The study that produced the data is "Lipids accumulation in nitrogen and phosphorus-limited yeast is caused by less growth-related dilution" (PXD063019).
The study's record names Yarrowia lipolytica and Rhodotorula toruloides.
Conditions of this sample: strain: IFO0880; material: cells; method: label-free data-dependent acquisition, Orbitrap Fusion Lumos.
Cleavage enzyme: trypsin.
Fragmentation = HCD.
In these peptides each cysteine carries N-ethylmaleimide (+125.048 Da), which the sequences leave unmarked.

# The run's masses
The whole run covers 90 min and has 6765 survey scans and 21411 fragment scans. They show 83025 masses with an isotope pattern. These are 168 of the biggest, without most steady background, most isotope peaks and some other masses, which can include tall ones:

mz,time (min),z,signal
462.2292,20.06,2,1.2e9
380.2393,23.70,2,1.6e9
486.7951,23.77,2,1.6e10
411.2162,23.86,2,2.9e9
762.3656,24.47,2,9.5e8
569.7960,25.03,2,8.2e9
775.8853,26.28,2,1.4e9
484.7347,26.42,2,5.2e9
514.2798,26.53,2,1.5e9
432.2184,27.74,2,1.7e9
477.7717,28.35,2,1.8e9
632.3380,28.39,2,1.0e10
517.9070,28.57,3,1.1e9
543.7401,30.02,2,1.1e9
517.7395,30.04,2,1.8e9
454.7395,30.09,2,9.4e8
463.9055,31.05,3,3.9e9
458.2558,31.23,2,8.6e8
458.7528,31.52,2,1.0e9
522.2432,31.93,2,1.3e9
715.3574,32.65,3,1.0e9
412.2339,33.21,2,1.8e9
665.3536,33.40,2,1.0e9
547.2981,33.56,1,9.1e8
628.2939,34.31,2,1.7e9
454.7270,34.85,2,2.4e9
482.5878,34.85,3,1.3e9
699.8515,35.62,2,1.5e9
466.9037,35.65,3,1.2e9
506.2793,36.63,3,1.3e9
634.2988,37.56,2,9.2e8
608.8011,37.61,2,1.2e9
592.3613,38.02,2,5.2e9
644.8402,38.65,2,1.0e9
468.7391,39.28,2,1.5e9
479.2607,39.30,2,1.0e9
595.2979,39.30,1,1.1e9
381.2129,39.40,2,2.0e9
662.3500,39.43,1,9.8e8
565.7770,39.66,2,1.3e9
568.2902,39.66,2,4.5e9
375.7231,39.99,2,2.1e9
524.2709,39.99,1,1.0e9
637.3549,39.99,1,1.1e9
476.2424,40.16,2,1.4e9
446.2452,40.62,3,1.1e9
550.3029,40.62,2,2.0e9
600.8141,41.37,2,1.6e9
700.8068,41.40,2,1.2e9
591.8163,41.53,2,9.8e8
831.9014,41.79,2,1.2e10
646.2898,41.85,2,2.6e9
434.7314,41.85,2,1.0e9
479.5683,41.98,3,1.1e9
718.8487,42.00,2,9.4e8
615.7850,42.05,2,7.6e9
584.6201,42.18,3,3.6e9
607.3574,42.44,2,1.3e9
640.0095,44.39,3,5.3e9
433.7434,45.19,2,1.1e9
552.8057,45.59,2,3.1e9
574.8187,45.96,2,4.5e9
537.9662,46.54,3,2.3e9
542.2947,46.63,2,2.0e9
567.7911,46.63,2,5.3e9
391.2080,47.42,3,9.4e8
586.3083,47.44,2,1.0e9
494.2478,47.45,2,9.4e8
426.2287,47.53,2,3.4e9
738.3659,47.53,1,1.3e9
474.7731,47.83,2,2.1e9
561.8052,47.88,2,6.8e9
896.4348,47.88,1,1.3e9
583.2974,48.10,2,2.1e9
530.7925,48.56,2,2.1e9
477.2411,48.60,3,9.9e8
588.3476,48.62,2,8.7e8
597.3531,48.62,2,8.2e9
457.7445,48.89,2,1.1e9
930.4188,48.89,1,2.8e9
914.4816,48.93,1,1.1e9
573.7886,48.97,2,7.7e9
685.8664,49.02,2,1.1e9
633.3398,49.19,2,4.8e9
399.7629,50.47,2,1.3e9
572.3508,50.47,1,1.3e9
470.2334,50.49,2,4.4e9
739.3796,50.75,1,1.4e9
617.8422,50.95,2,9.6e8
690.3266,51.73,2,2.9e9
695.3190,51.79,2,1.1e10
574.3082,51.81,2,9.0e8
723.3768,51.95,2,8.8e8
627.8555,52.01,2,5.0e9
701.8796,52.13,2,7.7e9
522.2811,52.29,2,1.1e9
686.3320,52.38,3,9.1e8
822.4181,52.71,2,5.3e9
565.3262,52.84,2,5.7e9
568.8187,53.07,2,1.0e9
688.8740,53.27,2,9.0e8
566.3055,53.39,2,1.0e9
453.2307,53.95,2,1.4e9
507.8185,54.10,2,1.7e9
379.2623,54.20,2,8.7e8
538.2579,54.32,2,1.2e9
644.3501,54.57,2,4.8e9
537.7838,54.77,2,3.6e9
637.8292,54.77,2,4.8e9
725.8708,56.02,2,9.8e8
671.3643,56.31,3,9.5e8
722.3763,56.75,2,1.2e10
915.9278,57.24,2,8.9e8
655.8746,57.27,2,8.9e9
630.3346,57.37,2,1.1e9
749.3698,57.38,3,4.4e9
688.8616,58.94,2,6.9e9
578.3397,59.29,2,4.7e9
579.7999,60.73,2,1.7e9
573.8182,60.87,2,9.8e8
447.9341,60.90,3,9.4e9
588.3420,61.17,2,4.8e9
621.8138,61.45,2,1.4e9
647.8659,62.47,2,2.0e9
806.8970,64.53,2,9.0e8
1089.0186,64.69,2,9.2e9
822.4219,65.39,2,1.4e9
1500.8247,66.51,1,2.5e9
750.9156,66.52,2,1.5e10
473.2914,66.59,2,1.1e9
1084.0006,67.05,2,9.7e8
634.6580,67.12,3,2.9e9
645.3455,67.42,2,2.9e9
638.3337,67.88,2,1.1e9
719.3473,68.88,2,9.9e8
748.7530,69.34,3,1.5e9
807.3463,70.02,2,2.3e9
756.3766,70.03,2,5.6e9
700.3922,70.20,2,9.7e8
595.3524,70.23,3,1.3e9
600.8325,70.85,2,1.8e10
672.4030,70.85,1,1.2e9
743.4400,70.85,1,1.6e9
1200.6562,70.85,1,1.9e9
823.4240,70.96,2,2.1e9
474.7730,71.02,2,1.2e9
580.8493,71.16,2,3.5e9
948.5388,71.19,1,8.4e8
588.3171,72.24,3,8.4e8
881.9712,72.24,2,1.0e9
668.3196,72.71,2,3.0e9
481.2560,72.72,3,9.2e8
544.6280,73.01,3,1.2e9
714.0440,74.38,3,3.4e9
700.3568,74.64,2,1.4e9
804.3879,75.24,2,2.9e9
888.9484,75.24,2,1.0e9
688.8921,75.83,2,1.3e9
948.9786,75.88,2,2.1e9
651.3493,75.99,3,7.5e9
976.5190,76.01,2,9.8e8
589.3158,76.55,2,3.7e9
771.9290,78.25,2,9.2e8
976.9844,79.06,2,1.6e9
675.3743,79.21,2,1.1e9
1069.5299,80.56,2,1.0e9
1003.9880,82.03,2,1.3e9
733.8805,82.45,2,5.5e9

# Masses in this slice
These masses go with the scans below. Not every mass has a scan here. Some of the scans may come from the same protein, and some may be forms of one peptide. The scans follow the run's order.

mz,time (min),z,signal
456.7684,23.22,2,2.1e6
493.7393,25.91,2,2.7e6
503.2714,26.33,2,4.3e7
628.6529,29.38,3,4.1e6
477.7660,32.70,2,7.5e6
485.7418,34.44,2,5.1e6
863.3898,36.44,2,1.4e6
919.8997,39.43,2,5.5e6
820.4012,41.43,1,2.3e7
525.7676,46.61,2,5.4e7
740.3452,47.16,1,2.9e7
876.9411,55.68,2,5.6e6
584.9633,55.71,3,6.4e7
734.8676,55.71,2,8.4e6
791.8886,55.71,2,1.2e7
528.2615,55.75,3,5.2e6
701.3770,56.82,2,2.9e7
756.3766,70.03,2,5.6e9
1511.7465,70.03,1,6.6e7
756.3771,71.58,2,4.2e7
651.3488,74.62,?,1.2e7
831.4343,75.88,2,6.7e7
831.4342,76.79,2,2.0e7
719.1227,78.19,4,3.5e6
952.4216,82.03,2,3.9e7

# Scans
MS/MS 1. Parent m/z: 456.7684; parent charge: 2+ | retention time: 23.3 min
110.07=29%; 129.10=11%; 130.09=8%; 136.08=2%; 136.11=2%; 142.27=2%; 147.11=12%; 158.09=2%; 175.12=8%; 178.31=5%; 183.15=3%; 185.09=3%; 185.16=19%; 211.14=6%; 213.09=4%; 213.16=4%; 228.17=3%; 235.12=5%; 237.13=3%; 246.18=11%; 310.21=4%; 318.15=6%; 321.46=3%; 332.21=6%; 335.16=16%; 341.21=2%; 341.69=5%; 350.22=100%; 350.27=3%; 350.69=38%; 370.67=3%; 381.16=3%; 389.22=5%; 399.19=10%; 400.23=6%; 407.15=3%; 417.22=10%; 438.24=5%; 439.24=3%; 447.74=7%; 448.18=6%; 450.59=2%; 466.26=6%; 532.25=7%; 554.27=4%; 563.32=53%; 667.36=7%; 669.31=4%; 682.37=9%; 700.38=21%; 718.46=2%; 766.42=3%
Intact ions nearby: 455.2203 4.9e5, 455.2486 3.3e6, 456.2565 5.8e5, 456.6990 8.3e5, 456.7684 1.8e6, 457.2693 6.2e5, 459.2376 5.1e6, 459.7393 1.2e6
Likeliest peptide: LVHPGYVK
How sure: near certain
Other possibilities: none
Ion assignments: 110.07 -> immonium H; 129.10 -> y1-H2O+; 130.09 -> y1-NH3+; 136.08 -> immonium Y; 147.11 -> y1+; 185.16 -> a2+; 213.16 -> b2+; 228.17 -> y2-H2O+; 235.12 -> int. HP; 237.13 -> int. VH; 246.18 -> y2+; 318.15 -> int. PGY; 332.21 -> b3-H2O+; 350.22 -> b3+; 350.69 -> y6++; 400.23 -> y7++; 466.26 -> y4+; 563.32 -> y5+; 667.36 -> b6+; 700.38 -> y6+; 766.42 -> b7+

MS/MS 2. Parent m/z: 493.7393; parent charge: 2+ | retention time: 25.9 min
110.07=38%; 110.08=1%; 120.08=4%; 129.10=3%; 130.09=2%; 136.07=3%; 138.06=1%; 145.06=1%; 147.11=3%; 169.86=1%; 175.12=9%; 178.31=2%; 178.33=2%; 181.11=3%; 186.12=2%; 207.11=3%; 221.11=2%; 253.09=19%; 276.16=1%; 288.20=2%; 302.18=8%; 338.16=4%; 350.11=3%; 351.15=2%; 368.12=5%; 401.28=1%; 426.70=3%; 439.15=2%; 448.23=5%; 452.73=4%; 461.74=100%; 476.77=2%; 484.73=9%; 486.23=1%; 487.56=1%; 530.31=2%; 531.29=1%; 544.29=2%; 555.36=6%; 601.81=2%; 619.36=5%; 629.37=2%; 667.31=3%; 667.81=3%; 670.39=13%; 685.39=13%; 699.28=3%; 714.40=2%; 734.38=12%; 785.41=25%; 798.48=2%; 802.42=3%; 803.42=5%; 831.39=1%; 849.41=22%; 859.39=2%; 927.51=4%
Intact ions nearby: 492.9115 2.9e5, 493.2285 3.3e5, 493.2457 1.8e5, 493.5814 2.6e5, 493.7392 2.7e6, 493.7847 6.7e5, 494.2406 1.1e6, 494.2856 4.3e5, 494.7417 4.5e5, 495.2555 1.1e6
Likeliest peptide: HDDAM(ox)LLR
How sure: near certain
Other possibilities: none
Ion assignments: 110.07 -> immonium H; 175.12 -> y1+; 253.09 -> b2+; 288.20 -> y2+; 350.11 -> b3-H2O+; 368.12 -> b3+; 401.28 -> y3+; 439.15 -> b4+; 461.74 -> p-CH4SO++; 484.73 -> p-H2O++; 530.31 -> y4-H2O+; 531.29 -> y4-NH3+; 555.36 -> y5-CH4SO+; 619.36 -> y5+; 670.39 -> y6-CH4SO+; 699.28 -> b6+; 734.38 -> y6+; 785.41 -> y7-CH4SO+; 831.39 -> y7-H2O+; 849.41 -> y7+

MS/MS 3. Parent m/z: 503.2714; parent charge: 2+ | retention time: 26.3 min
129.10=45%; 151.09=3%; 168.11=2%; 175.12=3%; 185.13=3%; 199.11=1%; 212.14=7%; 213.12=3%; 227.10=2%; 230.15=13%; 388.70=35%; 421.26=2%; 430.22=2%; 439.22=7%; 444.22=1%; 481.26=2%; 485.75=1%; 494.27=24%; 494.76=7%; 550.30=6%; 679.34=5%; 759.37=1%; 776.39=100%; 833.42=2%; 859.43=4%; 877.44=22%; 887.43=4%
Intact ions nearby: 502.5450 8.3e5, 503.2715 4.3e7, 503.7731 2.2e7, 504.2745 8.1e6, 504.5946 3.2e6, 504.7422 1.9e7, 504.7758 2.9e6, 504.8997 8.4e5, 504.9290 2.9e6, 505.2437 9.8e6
Likeliest peptide: KTPEEFVR
How sure: near certain
Other possibilities: none
Ion assignments: 175.12 -> y1+; 199.11 -> int. TP; 212.14 -> b2-H2O+; 213.12 -> b2-NH3+; 227.10 -> int. PE; 230.15 -> b2+; 388.70 -> y6++; 421.26 -> y3+; 430.22 -> y7-H2O++; 439.22 -> y7++; 494.27 -> p-H2O++; 494.76 -> p-NH3++; 550.30 -> y4+; 679.34 -> y5+; 759.37 -> y6-NH3+; 776.39 -> y6+; 859.43 -> y7-H2O+; 877.44 -> y7+

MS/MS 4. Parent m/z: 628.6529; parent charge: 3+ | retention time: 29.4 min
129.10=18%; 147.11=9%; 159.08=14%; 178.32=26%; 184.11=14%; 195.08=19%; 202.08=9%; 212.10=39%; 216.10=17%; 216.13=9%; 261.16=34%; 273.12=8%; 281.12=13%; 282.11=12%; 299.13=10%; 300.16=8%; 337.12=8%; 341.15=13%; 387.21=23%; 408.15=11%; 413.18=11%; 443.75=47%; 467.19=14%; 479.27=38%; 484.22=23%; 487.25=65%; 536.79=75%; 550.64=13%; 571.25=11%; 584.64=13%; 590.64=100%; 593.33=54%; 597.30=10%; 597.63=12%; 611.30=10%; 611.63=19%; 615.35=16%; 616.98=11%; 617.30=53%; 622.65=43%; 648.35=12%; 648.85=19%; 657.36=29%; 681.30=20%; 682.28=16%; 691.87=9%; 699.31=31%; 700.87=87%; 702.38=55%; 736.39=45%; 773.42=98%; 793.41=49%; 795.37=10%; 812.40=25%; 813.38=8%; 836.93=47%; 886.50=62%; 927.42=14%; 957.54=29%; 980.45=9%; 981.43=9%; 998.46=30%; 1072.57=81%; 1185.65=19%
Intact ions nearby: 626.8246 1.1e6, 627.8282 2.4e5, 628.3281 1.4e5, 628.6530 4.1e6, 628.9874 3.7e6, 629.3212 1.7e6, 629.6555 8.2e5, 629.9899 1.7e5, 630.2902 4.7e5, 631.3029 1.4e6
Likeliest peptide: NPSNASQLDALASKPENK
How sure: toss-up
Other possibilities: PNSNASQLDALASKPENK, toss-up
The order of two neighbouring residues is in doubt.
Ion assignments for the first candidate: 129.10 -> y1-H2O+; 147.11 -> y1+; 159.08 -> int. AS; 184.11 -> a2+; 195.08 -> b2-NH3+; 202.08 -> int. SN; 212.10 -> b2+; 216.10 -> int. SQ; 216.13 -> int. SK; 261.16 -> y2+; 273.12 -> int. SNA; 281.12 -> b3-H2O+; 282.11 -> b3-NH3+; 299.13 -> b3+; 300.16 -> int. LDA; 341.15 -> int. PEN; 387.21 -> y7++; 413.18 -> b4+; 443.75 -> y8++; 467.19 -> b5-NH3+; 479.27 -> y9++; 484.22 -> b5+; 487.25 -> y4+; 536.79 -> y10++; 571.25 -> b6+; 590.64 -> y17+++; 593.33 -> y11++; 615.35 -> y5+; 622.65 -> p-H2O+++; 648.35 -> y12-H2O++; 648.85 -> y12-NH3++; 657.36 -> y12++; 681.30 -> b7-H2O+; 682.28 -> b7-NH3+; 691.87 -> y13-H2O++; 699.31 -> b7+; 700.87 -> y13++; 702.38 -> y6+; 736.39 -> y14++; 773.42 -> y7+; 793.41 -> y15++; 795.37 -> b8-NH3+; 812.40 -> b8+; 836.93 -> y16++; 886.50 -> y8+; 927.42 -> b9+; 957.54 -> y9+; 980.45 -> b10-H2O+; 981.43 -> b10-NH3+; 998.46 -> b10+; 1072.57 -> y10+; 1185.65 -> y11+

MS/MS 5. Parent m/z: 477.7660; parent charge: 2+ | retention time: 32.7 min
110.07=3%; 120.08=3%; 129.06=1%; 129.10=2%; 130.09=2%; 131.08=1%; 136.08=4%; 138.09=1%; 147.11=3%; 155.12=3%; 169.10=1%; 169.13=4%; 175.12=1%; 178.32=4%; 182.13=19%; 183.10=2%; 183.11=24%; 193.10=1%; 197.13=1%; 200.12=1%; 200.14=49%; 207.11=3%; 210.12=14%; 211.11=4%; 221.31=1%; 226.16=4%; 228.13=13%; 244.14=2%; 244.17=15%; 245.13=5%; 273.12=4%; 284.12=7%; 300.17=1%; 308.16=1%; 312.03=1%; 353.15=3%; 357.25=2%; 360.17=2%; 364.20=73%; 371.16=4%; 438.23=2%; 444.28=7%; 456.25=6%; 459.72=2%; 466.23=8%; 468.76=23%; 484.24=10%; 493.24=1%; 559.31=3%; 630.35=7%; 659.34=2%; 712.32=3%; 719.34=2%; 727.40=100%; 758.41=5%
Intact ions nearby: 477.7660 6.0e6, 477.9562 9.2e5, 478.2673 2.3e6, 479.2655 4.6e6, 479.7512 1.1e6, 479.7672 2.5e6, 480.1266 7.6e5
Likeliest peptide: QVPADSLPK
How sure: near certain
Other possibilities: none
Ion assignments: 129.10 -> y1-H2O+; 130.09 -> y1-NH3+; 147.11 -> y1+; 169.10 -> int. PA; 169.13 -> int. VP-CO; 197.13 -> int. VP; 200.14 -> a2+; 210.12 -> b2-H2O+; 211.11 -> b2-NH3+; 226.16 -> y2-H2O+; 228.13 -> b2+; 244.17 -> y2+; 284.12 -> int. PAD; 357.25 -> y3+; 364.20 -> y7++; 371.16 -> int. PADS; 444.28 -> y4+; 468.76 -> p-H2O++; 484.24 -> int. PADSL; 493.24 -> b5-H2O+; 559.31 -> y5+; 630.35 -> y6+; 727.40 -> y7+

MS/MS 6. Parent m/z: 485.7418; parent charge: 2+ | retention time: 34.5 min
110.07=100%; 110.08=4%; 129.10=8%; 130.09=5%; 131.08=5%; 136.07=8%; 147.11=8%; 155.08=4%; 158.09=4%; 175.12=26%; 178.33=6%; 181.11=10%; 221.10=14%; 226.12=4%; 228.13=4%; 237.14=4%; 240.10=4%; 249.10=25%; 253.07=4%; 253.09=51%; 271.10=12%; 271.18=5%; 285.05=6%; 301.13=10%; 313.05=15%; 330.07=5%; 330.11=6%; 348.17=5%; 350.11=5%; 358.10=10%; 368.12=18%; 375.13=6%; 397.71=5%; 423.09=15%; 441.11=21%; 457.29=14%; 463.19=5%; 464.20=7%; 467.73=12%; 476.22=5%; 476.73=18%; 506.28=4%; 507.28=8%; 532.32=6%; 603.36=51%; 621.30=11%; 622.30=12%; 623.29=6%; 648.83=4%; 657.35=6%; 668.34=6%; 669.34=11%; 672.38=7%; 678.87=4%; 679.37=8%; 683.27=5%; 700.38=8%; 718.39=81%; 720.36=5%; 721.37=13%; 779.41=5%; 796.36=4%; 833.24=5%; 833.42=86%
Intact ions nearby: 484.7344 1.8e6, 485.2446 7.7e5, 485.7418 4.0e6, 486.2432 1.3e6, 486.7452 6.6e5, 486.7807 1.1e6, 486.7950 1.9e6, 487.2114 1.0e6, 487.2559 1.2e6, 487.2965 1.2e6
Compared with scan 2, the neutral mass is about 16.00 Da lighter. Recurring here: that scan's b2+, b3+ and y1+. Moved by the same mass: scan 2's b6+ to 683.27, y5+ to 603.36, y6+ to 718.39, y7+ to 833.42.
Likeliest peptide: HDDAMLLR
How sure: near certain
Other possibilities: none
Ion assignments: 110.07 -> immonium H; 158.09 -> y1-NH3+; 175.12 -> y1+; 253.09 -> b2+; 271.18 -> y2-NH3+; 350.11 -> b3-H2O+; 368.12 -> b3+; 476.73 -> p-H2O++; 532.32 -> y4+; 603.36 -> y5+; 683.27 -> b6+; 700.38 -> y6-H2O+; 718.39 -> y6+; 796.36 -> b7+; 833.42 -> y7+

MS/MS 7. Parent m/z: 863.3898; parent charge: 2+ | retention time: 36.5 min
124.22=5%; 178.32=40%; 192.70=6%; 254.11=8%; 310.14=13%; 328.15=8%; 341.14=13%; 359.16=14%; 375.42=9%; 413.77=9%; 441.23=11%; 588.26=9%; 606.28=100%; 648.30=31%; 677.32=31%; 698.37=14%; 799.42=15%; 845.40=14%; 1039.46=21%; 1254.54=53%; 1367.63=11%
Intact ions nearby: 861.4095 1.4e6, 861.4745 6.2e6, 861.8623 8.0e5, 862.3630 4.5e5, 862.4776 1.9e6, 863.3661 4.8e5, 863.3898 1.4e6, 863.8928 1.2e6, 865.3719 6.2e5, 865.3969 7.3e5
Likeliest peptide: EASAISQNNYPESMGK
How sure: very likely
Other possibilities: none
Ion assignments: 341.14 -> b4-H2O+; 359.16 -> b4+; 648.30 -> y6+; 1039.46 -> y9+; 1254.54 -> y11+; 1367.63 -> y12+

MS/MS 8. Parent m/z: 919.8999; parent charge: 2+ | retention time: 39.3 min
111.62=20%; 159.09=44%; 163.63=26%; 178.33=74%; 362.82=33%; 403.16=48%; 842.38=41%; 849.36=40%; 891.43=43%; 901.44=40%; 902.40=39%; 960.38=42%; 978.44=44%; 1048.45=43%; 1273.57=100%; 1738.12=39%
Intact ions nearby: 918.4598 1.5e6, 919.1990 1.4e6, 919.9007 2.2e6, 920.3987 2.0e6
Likeliest peptide: SEWYGPAAQGSDGEAGTR
How sure: toss-up
Other possibilities: none
Ion assignments: 159.09 -> immonium W; 403.16 -> b3+; 849.36 -> y9+; 960.38 -> y10-NH3+; 1048.45 -> y11+; 1273.57 -> y14+

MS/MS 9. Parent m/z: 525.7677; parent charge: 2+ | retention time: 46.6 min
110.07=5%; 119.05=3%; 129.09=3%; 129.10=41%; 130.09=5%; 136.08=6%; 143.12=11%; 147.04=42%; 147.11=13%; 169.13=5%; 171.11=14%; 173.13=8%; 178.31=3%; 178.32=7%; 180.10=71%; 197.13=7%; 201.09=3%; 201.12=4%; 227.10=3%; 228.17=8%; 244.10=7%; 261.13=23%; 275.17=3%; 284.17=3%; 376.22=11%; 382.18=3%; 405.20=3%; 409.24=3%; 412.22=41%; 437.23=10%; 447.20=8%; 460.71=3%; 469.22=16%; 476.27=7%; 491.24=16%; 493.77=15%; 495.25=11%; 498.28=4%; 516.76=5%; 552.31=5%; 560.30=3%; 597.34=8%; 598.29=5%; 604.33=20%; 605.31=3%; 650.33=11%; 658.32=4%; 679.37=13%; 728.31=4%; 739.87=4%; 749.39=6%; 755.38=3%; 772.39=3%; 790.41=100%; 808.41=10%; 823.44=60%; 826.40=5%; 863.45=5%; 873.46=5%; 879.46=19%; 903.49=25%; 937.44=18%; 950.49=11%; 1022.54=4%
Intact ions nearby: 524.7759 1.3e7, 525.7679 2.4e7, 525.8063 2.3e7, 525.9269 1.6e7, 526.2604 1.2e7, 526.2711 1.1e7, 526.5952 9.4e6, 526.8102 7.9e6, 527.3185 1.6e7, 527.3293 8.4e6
Likeliest peptide: IM(ox)WIDTQK
How sure: near certain
Other possibilities: none
Ion assignments: 129.10 -> y1-H2O+; 130.09 -> y1-NH3+; 147.11 -> y1+; 197.13 -> b2-CH4SO+; 261.13 -> b2+; 275.17 -> y2+; 376.22 -> y3+; 437.23 -> y7-CH4SO++; 447.20 -> b3+; 460.71 -> y7-NH3++; 469.22 -> y7++; 491.24 -> y4+; 493.77 -> p-CH4SO++; 516.76 -> p-H2O++; 604.33 -> y5+; 772.39 -> y6-H2O+; 790.41 -> y6+; 937.44 -> y7+

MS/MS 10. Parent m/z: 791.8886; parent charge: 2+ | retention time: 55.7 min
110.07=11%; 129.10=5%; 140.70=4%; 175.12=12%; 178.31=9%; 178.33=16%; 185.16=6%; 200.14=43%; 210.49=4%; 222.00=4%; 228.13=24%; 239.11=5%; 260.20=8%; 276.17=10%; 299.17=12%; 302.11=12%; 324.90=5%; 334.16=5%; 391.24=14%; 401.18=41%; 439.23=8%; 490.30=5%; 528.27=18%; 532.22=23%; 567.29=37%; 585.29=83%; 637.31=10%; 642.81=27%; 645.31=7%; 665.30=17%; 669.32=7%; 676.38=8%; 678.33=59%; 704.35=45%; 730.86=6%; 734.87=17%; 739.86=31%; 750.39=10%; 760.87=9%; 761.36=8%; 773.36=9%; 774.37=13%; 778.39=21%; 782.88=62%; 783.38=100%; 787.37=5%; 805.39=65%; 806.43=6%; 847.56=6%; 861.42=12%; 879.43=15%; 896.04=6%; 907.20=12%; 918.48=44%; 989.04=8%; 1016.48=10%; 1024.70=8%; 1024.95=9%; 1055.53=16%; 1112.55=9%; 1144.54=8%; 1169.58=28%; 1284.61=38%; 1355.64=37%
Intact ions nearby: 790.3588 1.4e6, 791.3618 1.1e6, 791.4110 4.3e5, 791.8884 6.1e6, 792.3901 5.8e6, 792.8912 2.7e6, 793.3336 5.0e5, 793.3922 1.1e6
Likeliest peptide: NLADGGHLTHGAYTR
How sure: near certain
Other possibilities: none
Ion assignments: 110.07 -> immonium H; 175.12 -> y1+; 200.14 -> a2+; 228.13 -> b2+; 239.11 -> int. TH; 276.17 -> y2+; 299.17 -> b3+; 439.23 -> y3+; 528.27 -> y9++; 567.29 -> y5+; 585.29 -> y11++; 642.81 -> y12++; 645.31 -> b13-H2O++; 665.30 -> b7+; 669.32 -> y13-H2O++; 678.33 -> y13++; 704.35 -> y6+; 734.87 -> y14++; 750.39 -> a8+; 761.36 -> b8-NH3+; 778.39 -> b8+; 782.88 -> p-H2O++; 783.38 -> p-NH3++; 805.39 -> y7+; 861.42 -> b9-H2O+; 879.43 -> b9+; 918.48 -> y8+; 1016.48 -> b10+; 1055.53 -> y9+; 1112.55 -> y10+; 1144.54 -> b12+; 1169.58 -> y11+; 1284.61 -> y12+; 1355.64 -> y13+

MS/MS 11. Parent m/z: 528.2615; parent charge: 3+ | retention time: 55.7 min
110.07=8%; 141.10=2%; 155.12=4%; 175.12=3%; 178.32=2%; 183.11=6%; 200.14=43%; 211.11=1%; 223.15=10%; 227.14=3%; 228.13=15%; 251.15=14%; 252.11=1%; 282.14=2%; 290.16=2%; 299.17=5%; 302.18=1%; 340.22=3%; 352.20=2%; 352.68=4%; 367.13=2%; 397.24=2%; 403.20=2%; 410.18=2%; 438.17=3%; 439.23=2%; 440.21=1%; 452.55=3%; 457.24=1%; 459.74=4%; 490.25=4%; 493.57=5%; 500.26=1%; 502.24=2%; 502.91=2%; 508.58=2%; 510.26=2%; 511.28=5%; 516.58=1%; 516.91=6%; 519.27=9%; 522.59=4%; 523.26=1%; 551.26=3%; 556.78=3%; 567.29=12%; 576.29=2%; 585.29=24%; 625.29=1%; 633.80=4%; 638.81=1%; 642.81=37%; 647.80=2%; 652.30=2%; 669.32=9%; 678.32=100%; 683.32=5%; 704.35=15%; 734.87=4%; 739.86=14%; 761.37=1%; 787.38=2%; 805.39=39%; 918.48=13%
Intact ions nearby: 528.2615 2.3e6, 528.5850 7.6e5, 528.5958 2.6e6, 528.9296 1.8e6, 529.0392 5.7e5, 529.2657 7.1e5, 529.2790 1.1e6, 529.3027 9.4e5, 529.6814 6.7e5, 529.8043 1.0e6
Same neutral mass as scan 10, at another charge and at about the same time. The peaks in common include scan 10's y5+, y6+, y7+, y8+, y11++, y12++, y13++ and y14++.
Likeliest peptide: NLADGGHLTHGAYTR
How sure: near certain
Other possibilities: none
Ion assignments: 110.07 -> immonium H; 175.12 -> y1+; 200.14 -> a2+; 211.11 -> b2-NH3+; 223.15 -> int. HL-CO; 228.13 -> b2+; 251.15 -> int. HL; 252.11 -> int. GGH; 282.14 -> b3-NH3+; 299.17 -> b3+; 352.20 -> int. HLT; 352.68 -> y6++; 367.13 -> int. DGGH; 403.20 -> y7++; 439.23 -> y3+; 440.21 -> b9++; 452.55 -> y13+++; 459.74 -> y8++; 490.25 -> y14+++; 510.26 -> y4+; 519.27 -> y9-H2O++; 522.59 -> p-NH3+++; 556.78 -> y10++; 567.29 -> y5+; 576.29 -> y11-H2O++; 585.29 -> y11++; 633.80 -> y12-H2O++; 642.81 -> y12++; 669.32 -> y13-H2O++; 678.32 -> y13++; 704.35 -> y6+; 734.87 -> y14++; 787.38 -> y7-H2O+; 805.39 -> y7+; 918.48 -> y8+

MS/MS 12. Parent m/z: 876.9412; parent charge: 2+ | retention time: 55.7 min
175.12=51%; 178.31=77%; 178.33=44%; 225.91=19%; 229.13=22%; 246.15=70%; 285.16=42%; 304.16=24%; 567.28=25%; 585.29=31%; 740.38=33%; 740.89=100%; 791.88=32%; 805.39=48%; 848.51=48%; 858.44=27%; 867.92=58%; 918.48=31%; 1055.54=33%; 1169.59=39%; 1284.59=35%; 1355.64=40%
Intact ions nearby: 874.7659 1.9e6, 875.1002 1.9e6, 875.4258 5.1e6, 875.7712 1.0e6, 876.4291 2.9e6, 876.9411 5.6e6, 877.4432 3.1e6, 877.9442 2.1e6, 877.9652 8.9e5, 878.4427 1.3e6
Against scan 11, this peptide measures about 170.11 Da heavier. Recurring here: scan 11's y1+, y5+, y7+, y8+ and y11++.
Likeliest peptide: GLNLADGGHLTHGAYTR
How sure: near certain
Other possibilities: none
Ion assignments: 175.12 -> y1+; 285.16 -> b3+; 567.28 -> y5+; 585.29 -> y11++; 791.88 -> y15++; 805.39 -> y7+; 867.92 -> p-H2O++; 918.48 -> y8+; 1055.54 -> y9+; 1169.59 -> y11+; 1284.59 -> y12+; 1355.64 -> y13+

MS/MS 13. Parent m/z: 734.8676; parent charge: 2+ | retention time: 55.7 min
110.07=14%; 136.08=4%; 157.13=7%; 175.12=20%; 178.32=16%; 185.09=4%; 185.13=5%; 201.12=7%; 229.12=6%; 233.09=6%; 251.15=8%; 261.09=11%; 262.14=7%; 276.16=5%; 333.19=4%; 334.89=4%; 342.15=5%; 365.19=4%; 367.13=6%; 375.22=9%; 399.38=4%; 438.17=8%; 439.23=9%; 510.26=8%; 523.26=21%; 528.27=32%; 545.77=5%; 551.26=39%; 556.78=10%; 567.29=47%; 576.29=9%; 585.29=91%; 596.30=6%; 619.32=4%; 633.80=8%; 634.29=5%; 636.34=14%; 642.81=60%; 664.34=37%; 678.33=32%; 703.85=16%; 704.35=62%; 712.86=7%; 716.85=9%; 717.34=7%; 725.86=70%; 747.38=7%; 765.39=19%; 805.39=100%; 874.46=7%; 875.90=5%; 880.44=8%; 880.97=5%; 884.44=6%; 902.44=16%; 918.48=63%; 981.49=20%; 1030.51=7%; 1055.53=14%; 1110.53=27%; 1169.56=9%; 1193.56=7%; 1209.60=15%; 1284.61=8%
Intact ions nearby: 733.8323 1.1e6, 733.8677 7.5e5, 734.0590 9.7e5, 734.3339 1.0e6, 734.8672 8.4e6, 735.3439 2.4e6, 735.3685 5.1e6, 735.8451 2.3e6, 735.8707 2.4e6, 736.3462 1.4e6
Against scan 10, this peptide measures about 114.04 Da lighter. The two peak together, so the shorter may have broken off the longer in the ion source. Recurring here: that scan's y8+, y9+, y9++, y11+, y11++, y12+, y12++ and y13++. Shifted by that mass: that scan's b3+ to 185.13 (b2+ here), b7+ to 551.26 (b6+ here), b8+ to 664.34 (b7+ here), b9+ to 765.39 (b8+ here), b10+ to 902.44 (b9+ here).
Likeliest peptide: LADGGHLTHGAYTR
How sure: near certain
Other possibilities: none
Ion assignments: 110.07 -> immonium H; 136.08 -> immonium Y; 157.13 -> a2+; 175.12 -> y1+; 185.13 -> b2+; 251.15 -> int. HL; 276.16 -> y2+; 365.19 -> int. GGHL; 367.13 -> int. DGGH; 439.23 -> y3+; 510.26 -> y4+; 523.26 -> a6+; 528.27 -> y9++; 551.26 -> b6+; 556.78 -> y10++; 567.29 -> y5+; 576.29 -> y11-H2O++; 585.29 -> y11++; 633.80 -> y12-H2O++; 634.29 -> y12-NH3++; 636.34 -> a7+; 642.81 -> y12++; 664.34 -> b7+; 678.33 -> y13++; 704.35 -> y6+; 725.86 -> p-H2O++; 747.38 -> b8-H2O+; 765.39 -> b8+; 805.39 -> y7+; 874.46 -> a9+; 884.44 -> b9-H2O+; 902.44 -> b9+; 918.48 -> y8+; 1030.51 -> b11+; 1055.53 -> y9+; 1169.56 -> y11+; 1193.56 -> b12+; 1284.61 -> y12+

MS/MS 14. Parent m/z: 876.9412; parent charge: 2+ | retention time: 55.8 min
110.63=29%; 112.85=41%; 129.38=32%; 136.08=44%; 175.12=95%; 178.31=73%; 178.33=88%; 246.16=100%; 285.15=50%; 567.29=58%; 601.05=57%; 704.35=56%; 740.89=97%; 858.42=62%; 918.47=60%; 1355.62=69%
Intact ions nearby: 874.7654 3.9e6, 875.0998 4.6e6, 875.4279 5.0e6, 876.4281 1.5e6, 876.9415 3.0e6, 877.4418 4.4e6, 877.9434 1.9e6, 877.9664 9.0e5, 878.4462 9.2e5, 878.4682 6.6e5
The same precursor as scan 12 and at about the same time. Shared peaks include that scan's b3+, y1+, y5+, y8+ and y13+.
Likeliest peptide: GLNLADGGHLTHGAYTR
How sure: very likely
Other possibilities: none
Ion assignments: 136.08 -> immonium Y; 175.12 -> y1+; 285.15 -> b3+; 567.29 -> y5+; 704.35 -> y6+; 918.47 -> y8+; 1355.62 -> y13+

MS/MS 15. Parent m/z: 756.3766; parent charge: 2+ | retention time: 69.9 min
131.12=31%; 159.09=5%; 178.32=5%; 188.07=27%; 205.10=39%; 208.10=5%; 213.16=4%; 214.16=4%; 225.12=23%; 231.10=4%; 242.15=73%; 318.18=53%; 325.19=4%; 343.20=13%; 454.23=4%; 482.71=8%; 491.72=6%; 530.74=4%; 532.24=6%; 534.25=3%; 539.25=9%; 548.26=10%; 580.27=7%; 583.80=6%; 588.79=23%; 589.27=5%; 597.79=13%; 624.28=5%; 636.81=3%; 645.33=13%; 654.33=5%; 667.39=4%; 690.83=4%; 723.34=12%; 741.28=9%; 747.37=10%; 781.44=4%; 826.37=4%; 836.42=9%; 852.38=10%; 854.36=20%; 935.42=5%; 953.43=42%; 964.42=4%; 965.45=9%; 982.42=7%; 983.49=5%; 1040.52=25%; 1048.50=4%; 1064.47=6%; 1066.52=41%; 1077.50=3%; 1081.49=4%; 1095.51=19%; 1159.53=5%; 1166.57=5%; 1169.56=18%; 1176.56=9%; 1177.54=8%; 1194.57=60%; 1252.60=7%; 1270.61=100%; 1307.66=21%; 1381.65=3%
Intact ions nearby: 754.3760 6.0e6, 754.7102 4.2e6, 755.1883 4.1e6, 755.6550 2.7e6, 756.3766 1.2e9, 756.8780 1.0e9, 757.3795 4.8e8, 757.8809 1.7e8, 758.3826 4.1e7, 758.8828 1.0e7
Likeliest peptide: LQTEGSDNHLVLW
How sure: near certain
Other possibilities: none
Ion assignments: 159.09 -> immonium W; 205.10 -> y1+; 213.16 -> int. LV; 214.16 -> a2+; 225.12 -> b2-NH3+; 231.10 -> int. TE; 242.15 -> b2+; 318.18 -> y2+; 325.19 -> b3-H2O+; 343.20 -> b3+; 454.23 -> b4-H2O+; 482.71 -> b9-H2O++; 491.72 -> b9++; 539.25 -> b10-H2O++; 548.26 -> b10++; 588.79 -> b11-H2O++; 589.27 -> b11-NH3++; 597.79 -> b11++; 645.33 -> b12-H2O++; 654.33 -> b12++; 667.39 -> y5+; 690.83 -> y12-H2O++; 747.37 -> p-H2O++; 781.44 -> y6+; 964.42 -> b9-H2O+; 982.42 -> b9+; 983.49 -> y8+; 1040.52 -> y9+; 1077.50 -> b10-H2O+; 1095.51 -> b10+; 1169.56 -> y10+; 1176.56 -> b11-H2O+; 1177.54 -> b11-NH3+; 1194.57 -> b11+; 1252.60 -> y11-H2O+; 1270.61 -> y11+; 1307.66 -> b12+; 1381.65 -> y12-NH3+

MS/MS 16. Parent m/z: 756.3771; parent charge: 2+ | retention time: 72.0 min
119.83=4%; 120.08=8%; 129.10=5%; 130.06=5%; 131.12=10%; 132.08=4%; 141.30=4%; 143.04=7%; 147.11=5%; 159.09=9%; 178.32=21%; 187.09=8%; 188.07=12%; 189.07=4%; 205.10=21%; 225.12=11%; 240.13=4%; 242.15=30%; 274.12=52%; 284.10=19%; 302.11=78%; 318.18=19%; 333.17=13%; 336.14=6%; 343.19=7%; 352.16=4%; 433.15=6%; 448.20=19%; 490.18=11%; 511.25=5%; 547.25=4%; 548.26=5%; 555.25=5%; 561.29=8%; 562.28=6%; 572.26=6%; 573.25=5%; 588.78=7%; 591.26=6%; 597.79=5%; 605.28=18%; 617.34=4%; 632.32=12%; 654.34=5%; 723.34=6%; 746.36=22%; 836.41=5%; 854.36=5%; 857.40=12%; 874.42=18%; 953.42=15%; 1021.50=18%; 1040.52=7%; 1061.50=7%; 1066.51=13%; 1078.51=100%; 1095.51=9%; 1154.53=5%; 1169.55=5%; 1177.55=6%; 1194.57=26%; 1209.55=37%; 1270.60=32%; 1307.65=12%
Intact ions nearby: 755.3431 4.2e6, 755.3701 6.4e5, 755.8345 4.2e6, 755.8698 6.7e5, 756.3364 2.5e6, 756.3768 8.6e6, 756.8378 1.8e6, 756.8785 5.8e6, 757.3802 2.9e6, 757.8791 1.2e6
The same precursor as scan 15, but 2 min later. Shared peaks include that scan's b11++, b12+, b12++, y1+, y2+, y9+, y10+ and y11+.
Likeliest peptide: LQTEGSDNHLVLW
How sure: near certain
Other possibilities: none
Ion assignments: 159.09 -> immonium W; 187.09 -> y1-H2O+; 205.10 -> y1+; 225.12 -> b2-NH3+; 242.15 -> b2+; 318.18 -> y2+; 343.19 -> b3+; 511.25 -> b5-H2O+; 548.26 -> b10++; 588.78 -> b11-H2O++; 597.79 -> b11++; 654.34 -> b12++; 1040.52 -> y9+; 1095.51 -> b10+; 1169.55 -> y10+; 1177.55 -> b11-NH3+; 1194.57 -> b11+; 1270.60 -> y11+; 1307.65 -> b12+

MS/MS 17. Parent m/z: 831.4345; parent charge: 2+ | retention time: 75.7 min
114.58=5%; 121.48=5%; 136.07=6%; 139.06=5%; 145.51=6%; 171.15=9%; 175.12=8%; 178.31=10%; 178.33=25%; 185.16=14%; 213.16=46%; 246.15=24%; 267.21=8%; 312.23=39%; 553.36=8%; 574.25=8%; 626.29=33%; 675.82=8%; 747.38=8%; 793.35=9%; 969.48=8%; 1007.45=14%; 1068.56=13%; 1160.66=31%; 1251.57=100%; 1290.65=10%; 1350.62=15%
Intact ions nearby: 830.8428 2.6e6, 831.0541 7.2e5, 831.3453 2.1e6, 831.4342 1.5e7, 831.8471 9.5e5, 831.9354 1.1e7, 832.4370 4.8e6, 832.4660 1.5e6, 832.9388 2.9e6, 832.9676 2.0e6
Likeliest peptide: VLVVPFDVDSEESVK
How sure: very likely
Other possibilities: none
Ion assignments: 185.16 -> a2+; 213.16 -> b2+; 312.23 -> b3+; 574.25 -> int. PFDVD; 626.29 -> y11++; 675.82 -> y12++; 793.35 -> y7+; 1007.45 -> y9+; 1251.57 -> y11+

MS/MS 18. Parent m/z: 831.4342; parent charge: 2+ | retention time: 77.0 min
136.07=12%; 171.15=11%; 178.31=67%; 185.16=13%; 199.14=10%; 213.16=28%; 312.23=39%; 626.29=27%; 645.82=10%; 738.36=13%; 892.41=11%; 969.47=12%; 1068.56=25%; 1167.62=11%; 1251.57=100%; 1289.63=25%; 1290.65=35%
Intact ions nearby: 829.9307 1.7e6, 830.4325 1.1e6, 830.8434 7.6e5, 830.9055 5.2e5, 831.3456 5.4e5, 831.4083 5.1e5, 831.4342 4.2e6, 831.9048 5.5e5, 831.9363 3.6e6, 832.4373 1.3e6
The same precursor as scan 17. Recurring here: scan 17's b2+, b3+, y11+ and y11++.
Likeliest peptide: VLVVPFDVDSEESVK
How sure: very likely
Other possibilities: none
Ion assignments: 171.15 -> int. VV-CO; 185.16 -> a2+; 199.14 -> int. VV; 213.16 -> b2+; 312.23 -> b3+; 626.29 -> y11++; 892.41 -> y8+; 1251.57 -> y11+

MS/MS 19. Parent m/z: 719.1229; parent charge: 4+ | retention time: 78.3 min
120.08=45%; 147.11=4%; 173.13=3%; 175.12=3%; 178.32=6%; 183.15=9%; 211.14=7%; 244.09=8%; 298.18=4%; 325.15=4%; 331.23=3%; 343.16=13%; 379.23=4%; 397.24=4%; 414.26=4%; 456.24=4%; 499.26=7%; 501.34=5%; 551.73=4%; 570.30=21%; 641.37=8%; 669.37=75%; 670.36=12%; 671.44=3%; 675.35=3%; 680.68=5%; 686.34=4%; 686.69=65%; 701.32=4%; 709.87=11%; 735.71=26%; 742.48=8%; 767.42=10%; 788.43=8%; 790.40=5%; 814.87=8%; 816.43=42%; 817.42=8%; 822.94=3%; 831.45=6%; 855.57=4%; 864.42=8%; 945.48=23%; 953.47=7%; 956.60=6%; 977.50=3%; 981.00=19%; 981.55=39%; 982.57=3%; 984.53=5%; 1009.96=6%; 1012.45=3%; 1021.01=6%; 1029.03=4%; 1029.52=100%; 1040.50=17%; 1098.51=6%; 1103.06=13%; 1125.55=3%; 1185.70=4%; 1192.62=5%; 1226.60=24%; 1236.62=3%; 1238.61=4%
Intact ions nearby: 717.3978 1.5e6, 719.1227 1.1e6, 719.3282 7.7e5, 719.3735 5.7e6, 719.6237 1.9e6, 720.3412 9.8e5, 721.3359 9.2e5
Likeliest peptide: RINDAVFPACQGGPHN(deam)NTIAAVAVALK
How sure: toss-up
Other possibilities: RINDAVFPACQGGPHNN(deam)TIAAVAVALK, toss-up
These differ only in where the modification sits.
Ion assignments for the first candidate: 120.08 -> immonium F; 147.11 -> y1+; 331.23 -> y3+; 343.16 -> int. IND; 499.26 -> b4+; 501.34 -> y5+; 570.30 -> b5+; 641.37 -> a6+; 669.37 -> b6+; 671.44 -> y7+; 686.69 -> y20+++; 735.71 -> y21+++; 742.48 -> y8+; 767.42 -> y16++; 788.43 -> a7+; 816.43 -> b7+; 822.94 -> y17-NH3++; 831.45 -> y17++; 855.57 -> y9+; 945.48 -> y18++; 956.60 -> y10+; 981.00 -> y19++; 984.53 -> b9+; 1009.96 -> b18++; 1021.01 -> y20-NH3++; 1029.52 -> y20++; 1103.06 -> y21++; 1236.62 -> y24-H2O++

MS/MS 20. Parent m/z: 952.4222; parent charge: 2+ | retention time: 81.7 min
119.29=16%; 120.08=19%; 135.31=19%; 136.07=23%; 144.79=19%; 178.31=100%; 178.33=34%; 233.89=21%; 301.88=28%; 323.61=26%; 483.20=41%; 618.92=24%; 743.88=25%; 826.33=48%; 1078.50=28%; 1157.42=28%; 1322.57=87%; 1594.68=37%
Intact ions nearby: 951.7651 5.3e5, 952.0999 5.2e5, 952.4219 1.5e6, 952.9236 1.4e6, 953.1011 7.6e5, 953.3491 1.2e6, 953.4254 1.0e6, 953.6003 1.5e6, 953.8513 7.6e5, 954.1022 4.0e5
Likeliest peptide: (pyro)-QSFHVDELYETFDYK
How sure: very likely
Other possibilities: none
Ion assignments: 120.08 -> immonium F; 136.07 -> immonium Y; 483.20 -> b4+; 826.33 -> b7+; 1078.50 -> y8+; 1322.57 -> y10+; 1594.68 -> b13+

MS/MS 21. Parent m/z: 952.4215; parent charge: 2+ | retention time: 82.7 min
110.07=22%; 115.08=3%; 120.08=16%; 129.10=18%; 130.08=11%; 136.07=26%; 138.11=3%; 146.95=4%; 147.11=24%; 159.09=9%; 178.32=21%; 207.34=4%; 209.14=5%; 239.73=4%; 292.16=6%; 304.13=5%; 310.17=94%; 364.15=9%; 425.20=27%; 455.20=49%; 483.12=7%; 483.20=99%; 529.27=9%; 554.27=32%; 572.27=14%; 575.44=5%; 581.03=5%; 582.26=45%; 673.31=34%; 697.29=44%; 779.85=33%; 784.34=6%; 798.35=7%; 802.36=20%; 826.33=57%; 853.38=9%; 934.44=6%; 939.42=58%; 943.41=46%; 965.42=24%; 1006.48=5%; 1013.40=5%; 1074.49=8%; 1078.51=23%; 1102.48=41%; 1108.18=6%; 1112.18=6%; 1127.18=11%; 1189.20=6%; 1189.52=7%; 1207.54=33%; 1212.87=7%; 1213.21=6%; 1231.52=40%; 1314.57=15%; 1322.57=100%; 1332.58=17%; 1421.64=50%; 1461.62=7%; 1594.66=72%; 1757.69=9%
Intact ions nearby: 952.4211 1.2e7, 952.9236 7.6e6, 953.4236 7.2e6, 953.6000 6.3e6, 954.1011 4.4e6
The same precursor as scan 20. Shared peaks include that scan's b4+, b7+, b13+, y8+ and y10+.
Likeliest peptide: (pyro)-QSFHVDELYETFDYK
How sure: near certain
Other possibilities: none
Ion assignments: 110.07 -> immonium H; 120.08 -> immonium F; 129.10 -> y1-H2O+; 130.08 -> y1-NH3+; 136.07 -> immonium Y; 147.11 -> y1+; 292.16 -> y2-H2O+; 310.17 -> y2+; 364.15 -> int. TFD; 425.20 -> y3+; 455.20 -> a4+; 483.20 -> b4+; 554.27 -> a5+; 572.27 -> y4+; 582.26 -> b5+; 673.31 -> y5+; 697.29 -> b6+; 779.85 -> y12++; 802.36 -> y6+; 826.33 -> b7+; 853.38 -> y13++; 939.42 -> b8+; 943.41 -> p-H2O++; 965.42 -> y7+; 1078.51 -> y8+; 1102.48 -> b9+; 1207.54 -> y9+; 1231.52 -> b10+; 1314.57 -> b11-H2O+; 1322.57 -> y10+; 1332.58 -> b11+; 1421.64 -> y11+; 1461.62 -> b12-H2O+; 1594.66 -> b13+

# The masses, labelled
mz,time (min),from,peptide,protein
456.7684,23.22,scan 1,LVHPGYVK,Short-chain dehydrogenase/reductase SDR family protein (A0A0K3C7Y8)
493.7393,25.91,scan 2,HDDAM(ox)LLR,BY PROTMAP: gi|472581343|gb|EMS19082.1| Sec14-like protein [Rhodosporidium toruloides NP11] gi|647395472|emb|CDR36909.1| RHTO0S02e08416g1_1 [Rhodosporidium toruloides] (A0A0K3CHT4)
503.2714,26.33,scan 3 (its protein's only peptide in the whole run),KTPEEFVR,"Arginine biosynthesis bifunctional protein ArgJ, mitochondrial (A0A0K3CIE7) (rests on one peptide)"
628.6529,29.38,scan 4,NPSNASQLDALASKPENK (uncertain),"Short-chain dehydrogenase/reductase SDR family protein (A0A0K3C7Y8), if the peptide is right"
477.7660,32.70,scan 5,QVPADSLPK,BY PROTMAP: gi|472581343|gb|EMS19082.1| Sec14-like protein [Rhodosporidium toruloides NP11] gi|647395472|emb|CDR36909.1| RHTO0S02e08416g1_1 [Rhodosporidium toruloides] (A0A0K3CHT4)
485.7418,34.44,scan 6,HDDAMLLR,BY PROTMAP: gi|472581343|gb|EMS19082.1| Sec14-like protein [Rhodosporidium toruloides NP11] gi|647395472|emb|CDR36909.1| RHTO0S02e08416g1_1 [Rhodosporidium toruloides] (A0A0K3CHT4)
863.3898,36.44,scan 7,EASAISQNNYPESMGK,BY PROTMAP: gi|472581343|gb|EMS19082.1| Sec14-like protein [Rhodosporidium toruloides NP11] gi|647395472|emb|CDR36909.1| RHTO0S02e08416g1_1 [Rhodosporidium toruloides] (A0A0K3CHT4)
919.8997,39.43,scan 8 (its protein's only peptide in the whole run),SEWYGPAAQGSDGEAGTR (uncertain),"FGENESH: predicted gene_2.412 protein (A0A0K3C9R3), if the peptide is right (rests on one peptide)"
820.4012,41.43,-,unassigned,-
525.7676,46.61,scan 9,IM(ox)WIDTQK,BY PROTMAP: gi|472581343|gb|EMS19082.1| Sec14-like protein [Rhodosporidium toruloides NP11] gi|647395472|emb|CDR36909.1| RHTO0S02e08416g1_1 [Rhodosporidium toruloides] (A0A0K3CHT4)
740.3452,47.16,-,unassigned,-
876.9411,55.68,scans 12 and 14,GLNLADGGHLTHGAYTR,glycine hydroxymethyltransferase (A0A0K3CKY5)
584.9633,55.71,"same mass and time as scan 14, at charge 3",GLNLADGGHLTHGAYTR,glycine hydroxymethyltransferase (A0A0K3CKY5)
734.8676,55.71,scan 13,LADGGHLTHGAYTR,glycine hydroxymethyltransferase (A0A0K3CKY5)
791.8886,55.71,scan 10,NLADGGHLTHGAYTR,glycine hydroxymethyltransferase (A0A0K3CKY5)
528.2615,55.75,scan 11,NLADGGHLTHGAYTR,glycine hydroxymethyltransferase (A0A0K3CKY5)
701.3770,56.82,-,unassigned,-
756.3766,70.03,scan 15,LQTEGSDNHLVLW,glycine hydroxymethyltransferase (A0A0K3CKY5)
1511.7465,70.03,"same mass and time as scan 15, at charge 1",LQTEGSDNHLVLW,glycine hydroxymethyltransferase (A0A0K3CKY5)
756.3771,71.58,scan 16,LQTEGSDNHLVLW,glycine hydroxymethyltransferase (A0A0K3CKY5)
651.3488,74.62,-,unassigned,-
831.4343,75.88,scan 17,VLVVPFDVDSEESVK,Short-chain dehydrogenase/reductase SDR family protein (A0A0K3C7Y8)
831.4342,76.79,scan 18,VLVVPFDVDSEESVK,Short-chain dehydrogenase/reductase SDR family protein (A0A0K3C7Y8)
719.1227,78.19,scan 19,RINDAVFPACQGGPHN(deam)NTIAAVAVALK (site uncertain),glycine hydroxymethyltransferase (A0A0K3CKY5)
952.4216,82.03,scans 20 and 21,(pyro)-QSFHVDELYETFDYK,BY PROTMAP: gi|472581343|gb|EMS19082.1| Sec14-like protein [Rhodosporidium toruloides NP11] gi|647395472|emb|CDR36909.1| RHTO0S02e08416g1_1 [Rhodosporidium toruloides] (A0A0K3CHT4)

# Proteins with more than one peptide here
- Scans 1, 17 and 18: 2 peptides of Short-chain dehydrogenase/reductase SDR family protein (FGENESH: predicted gene_1.829, A0A0K3C7Y8). These scans cover residues 59-73 and 195-202 of its 249 residues. Scan 4 may belong here too.
- Scans 2, 5, 6, 7, 9, 20 and 21: 5 peptides of BY PROTMAP: gi|472581343|gb|EMS19082.1| Sec14-like protein [Rhodosporidium toruloides NP11] gi|647395472|emb|CDR36909.1| RHTO0S02e08416g1_1 [Rhodosporidium toruloides] (FGENESH: predicted gene_8.224, A0A0K3CHT4). These scans cover residues 41-48, 62-69, 72-86, 184-199 and 242-250 of its 318 residues.
- Scans 10, 11, 12, 13, 14, 15, 16 and 19: 5 peptides of glycine hydroxymethyltransferase (FGENESH: predicted gene_10.321, A0A0K3CKY5). These scans cover residues 132-148, 272-298 and 330-342 of its 471 residues.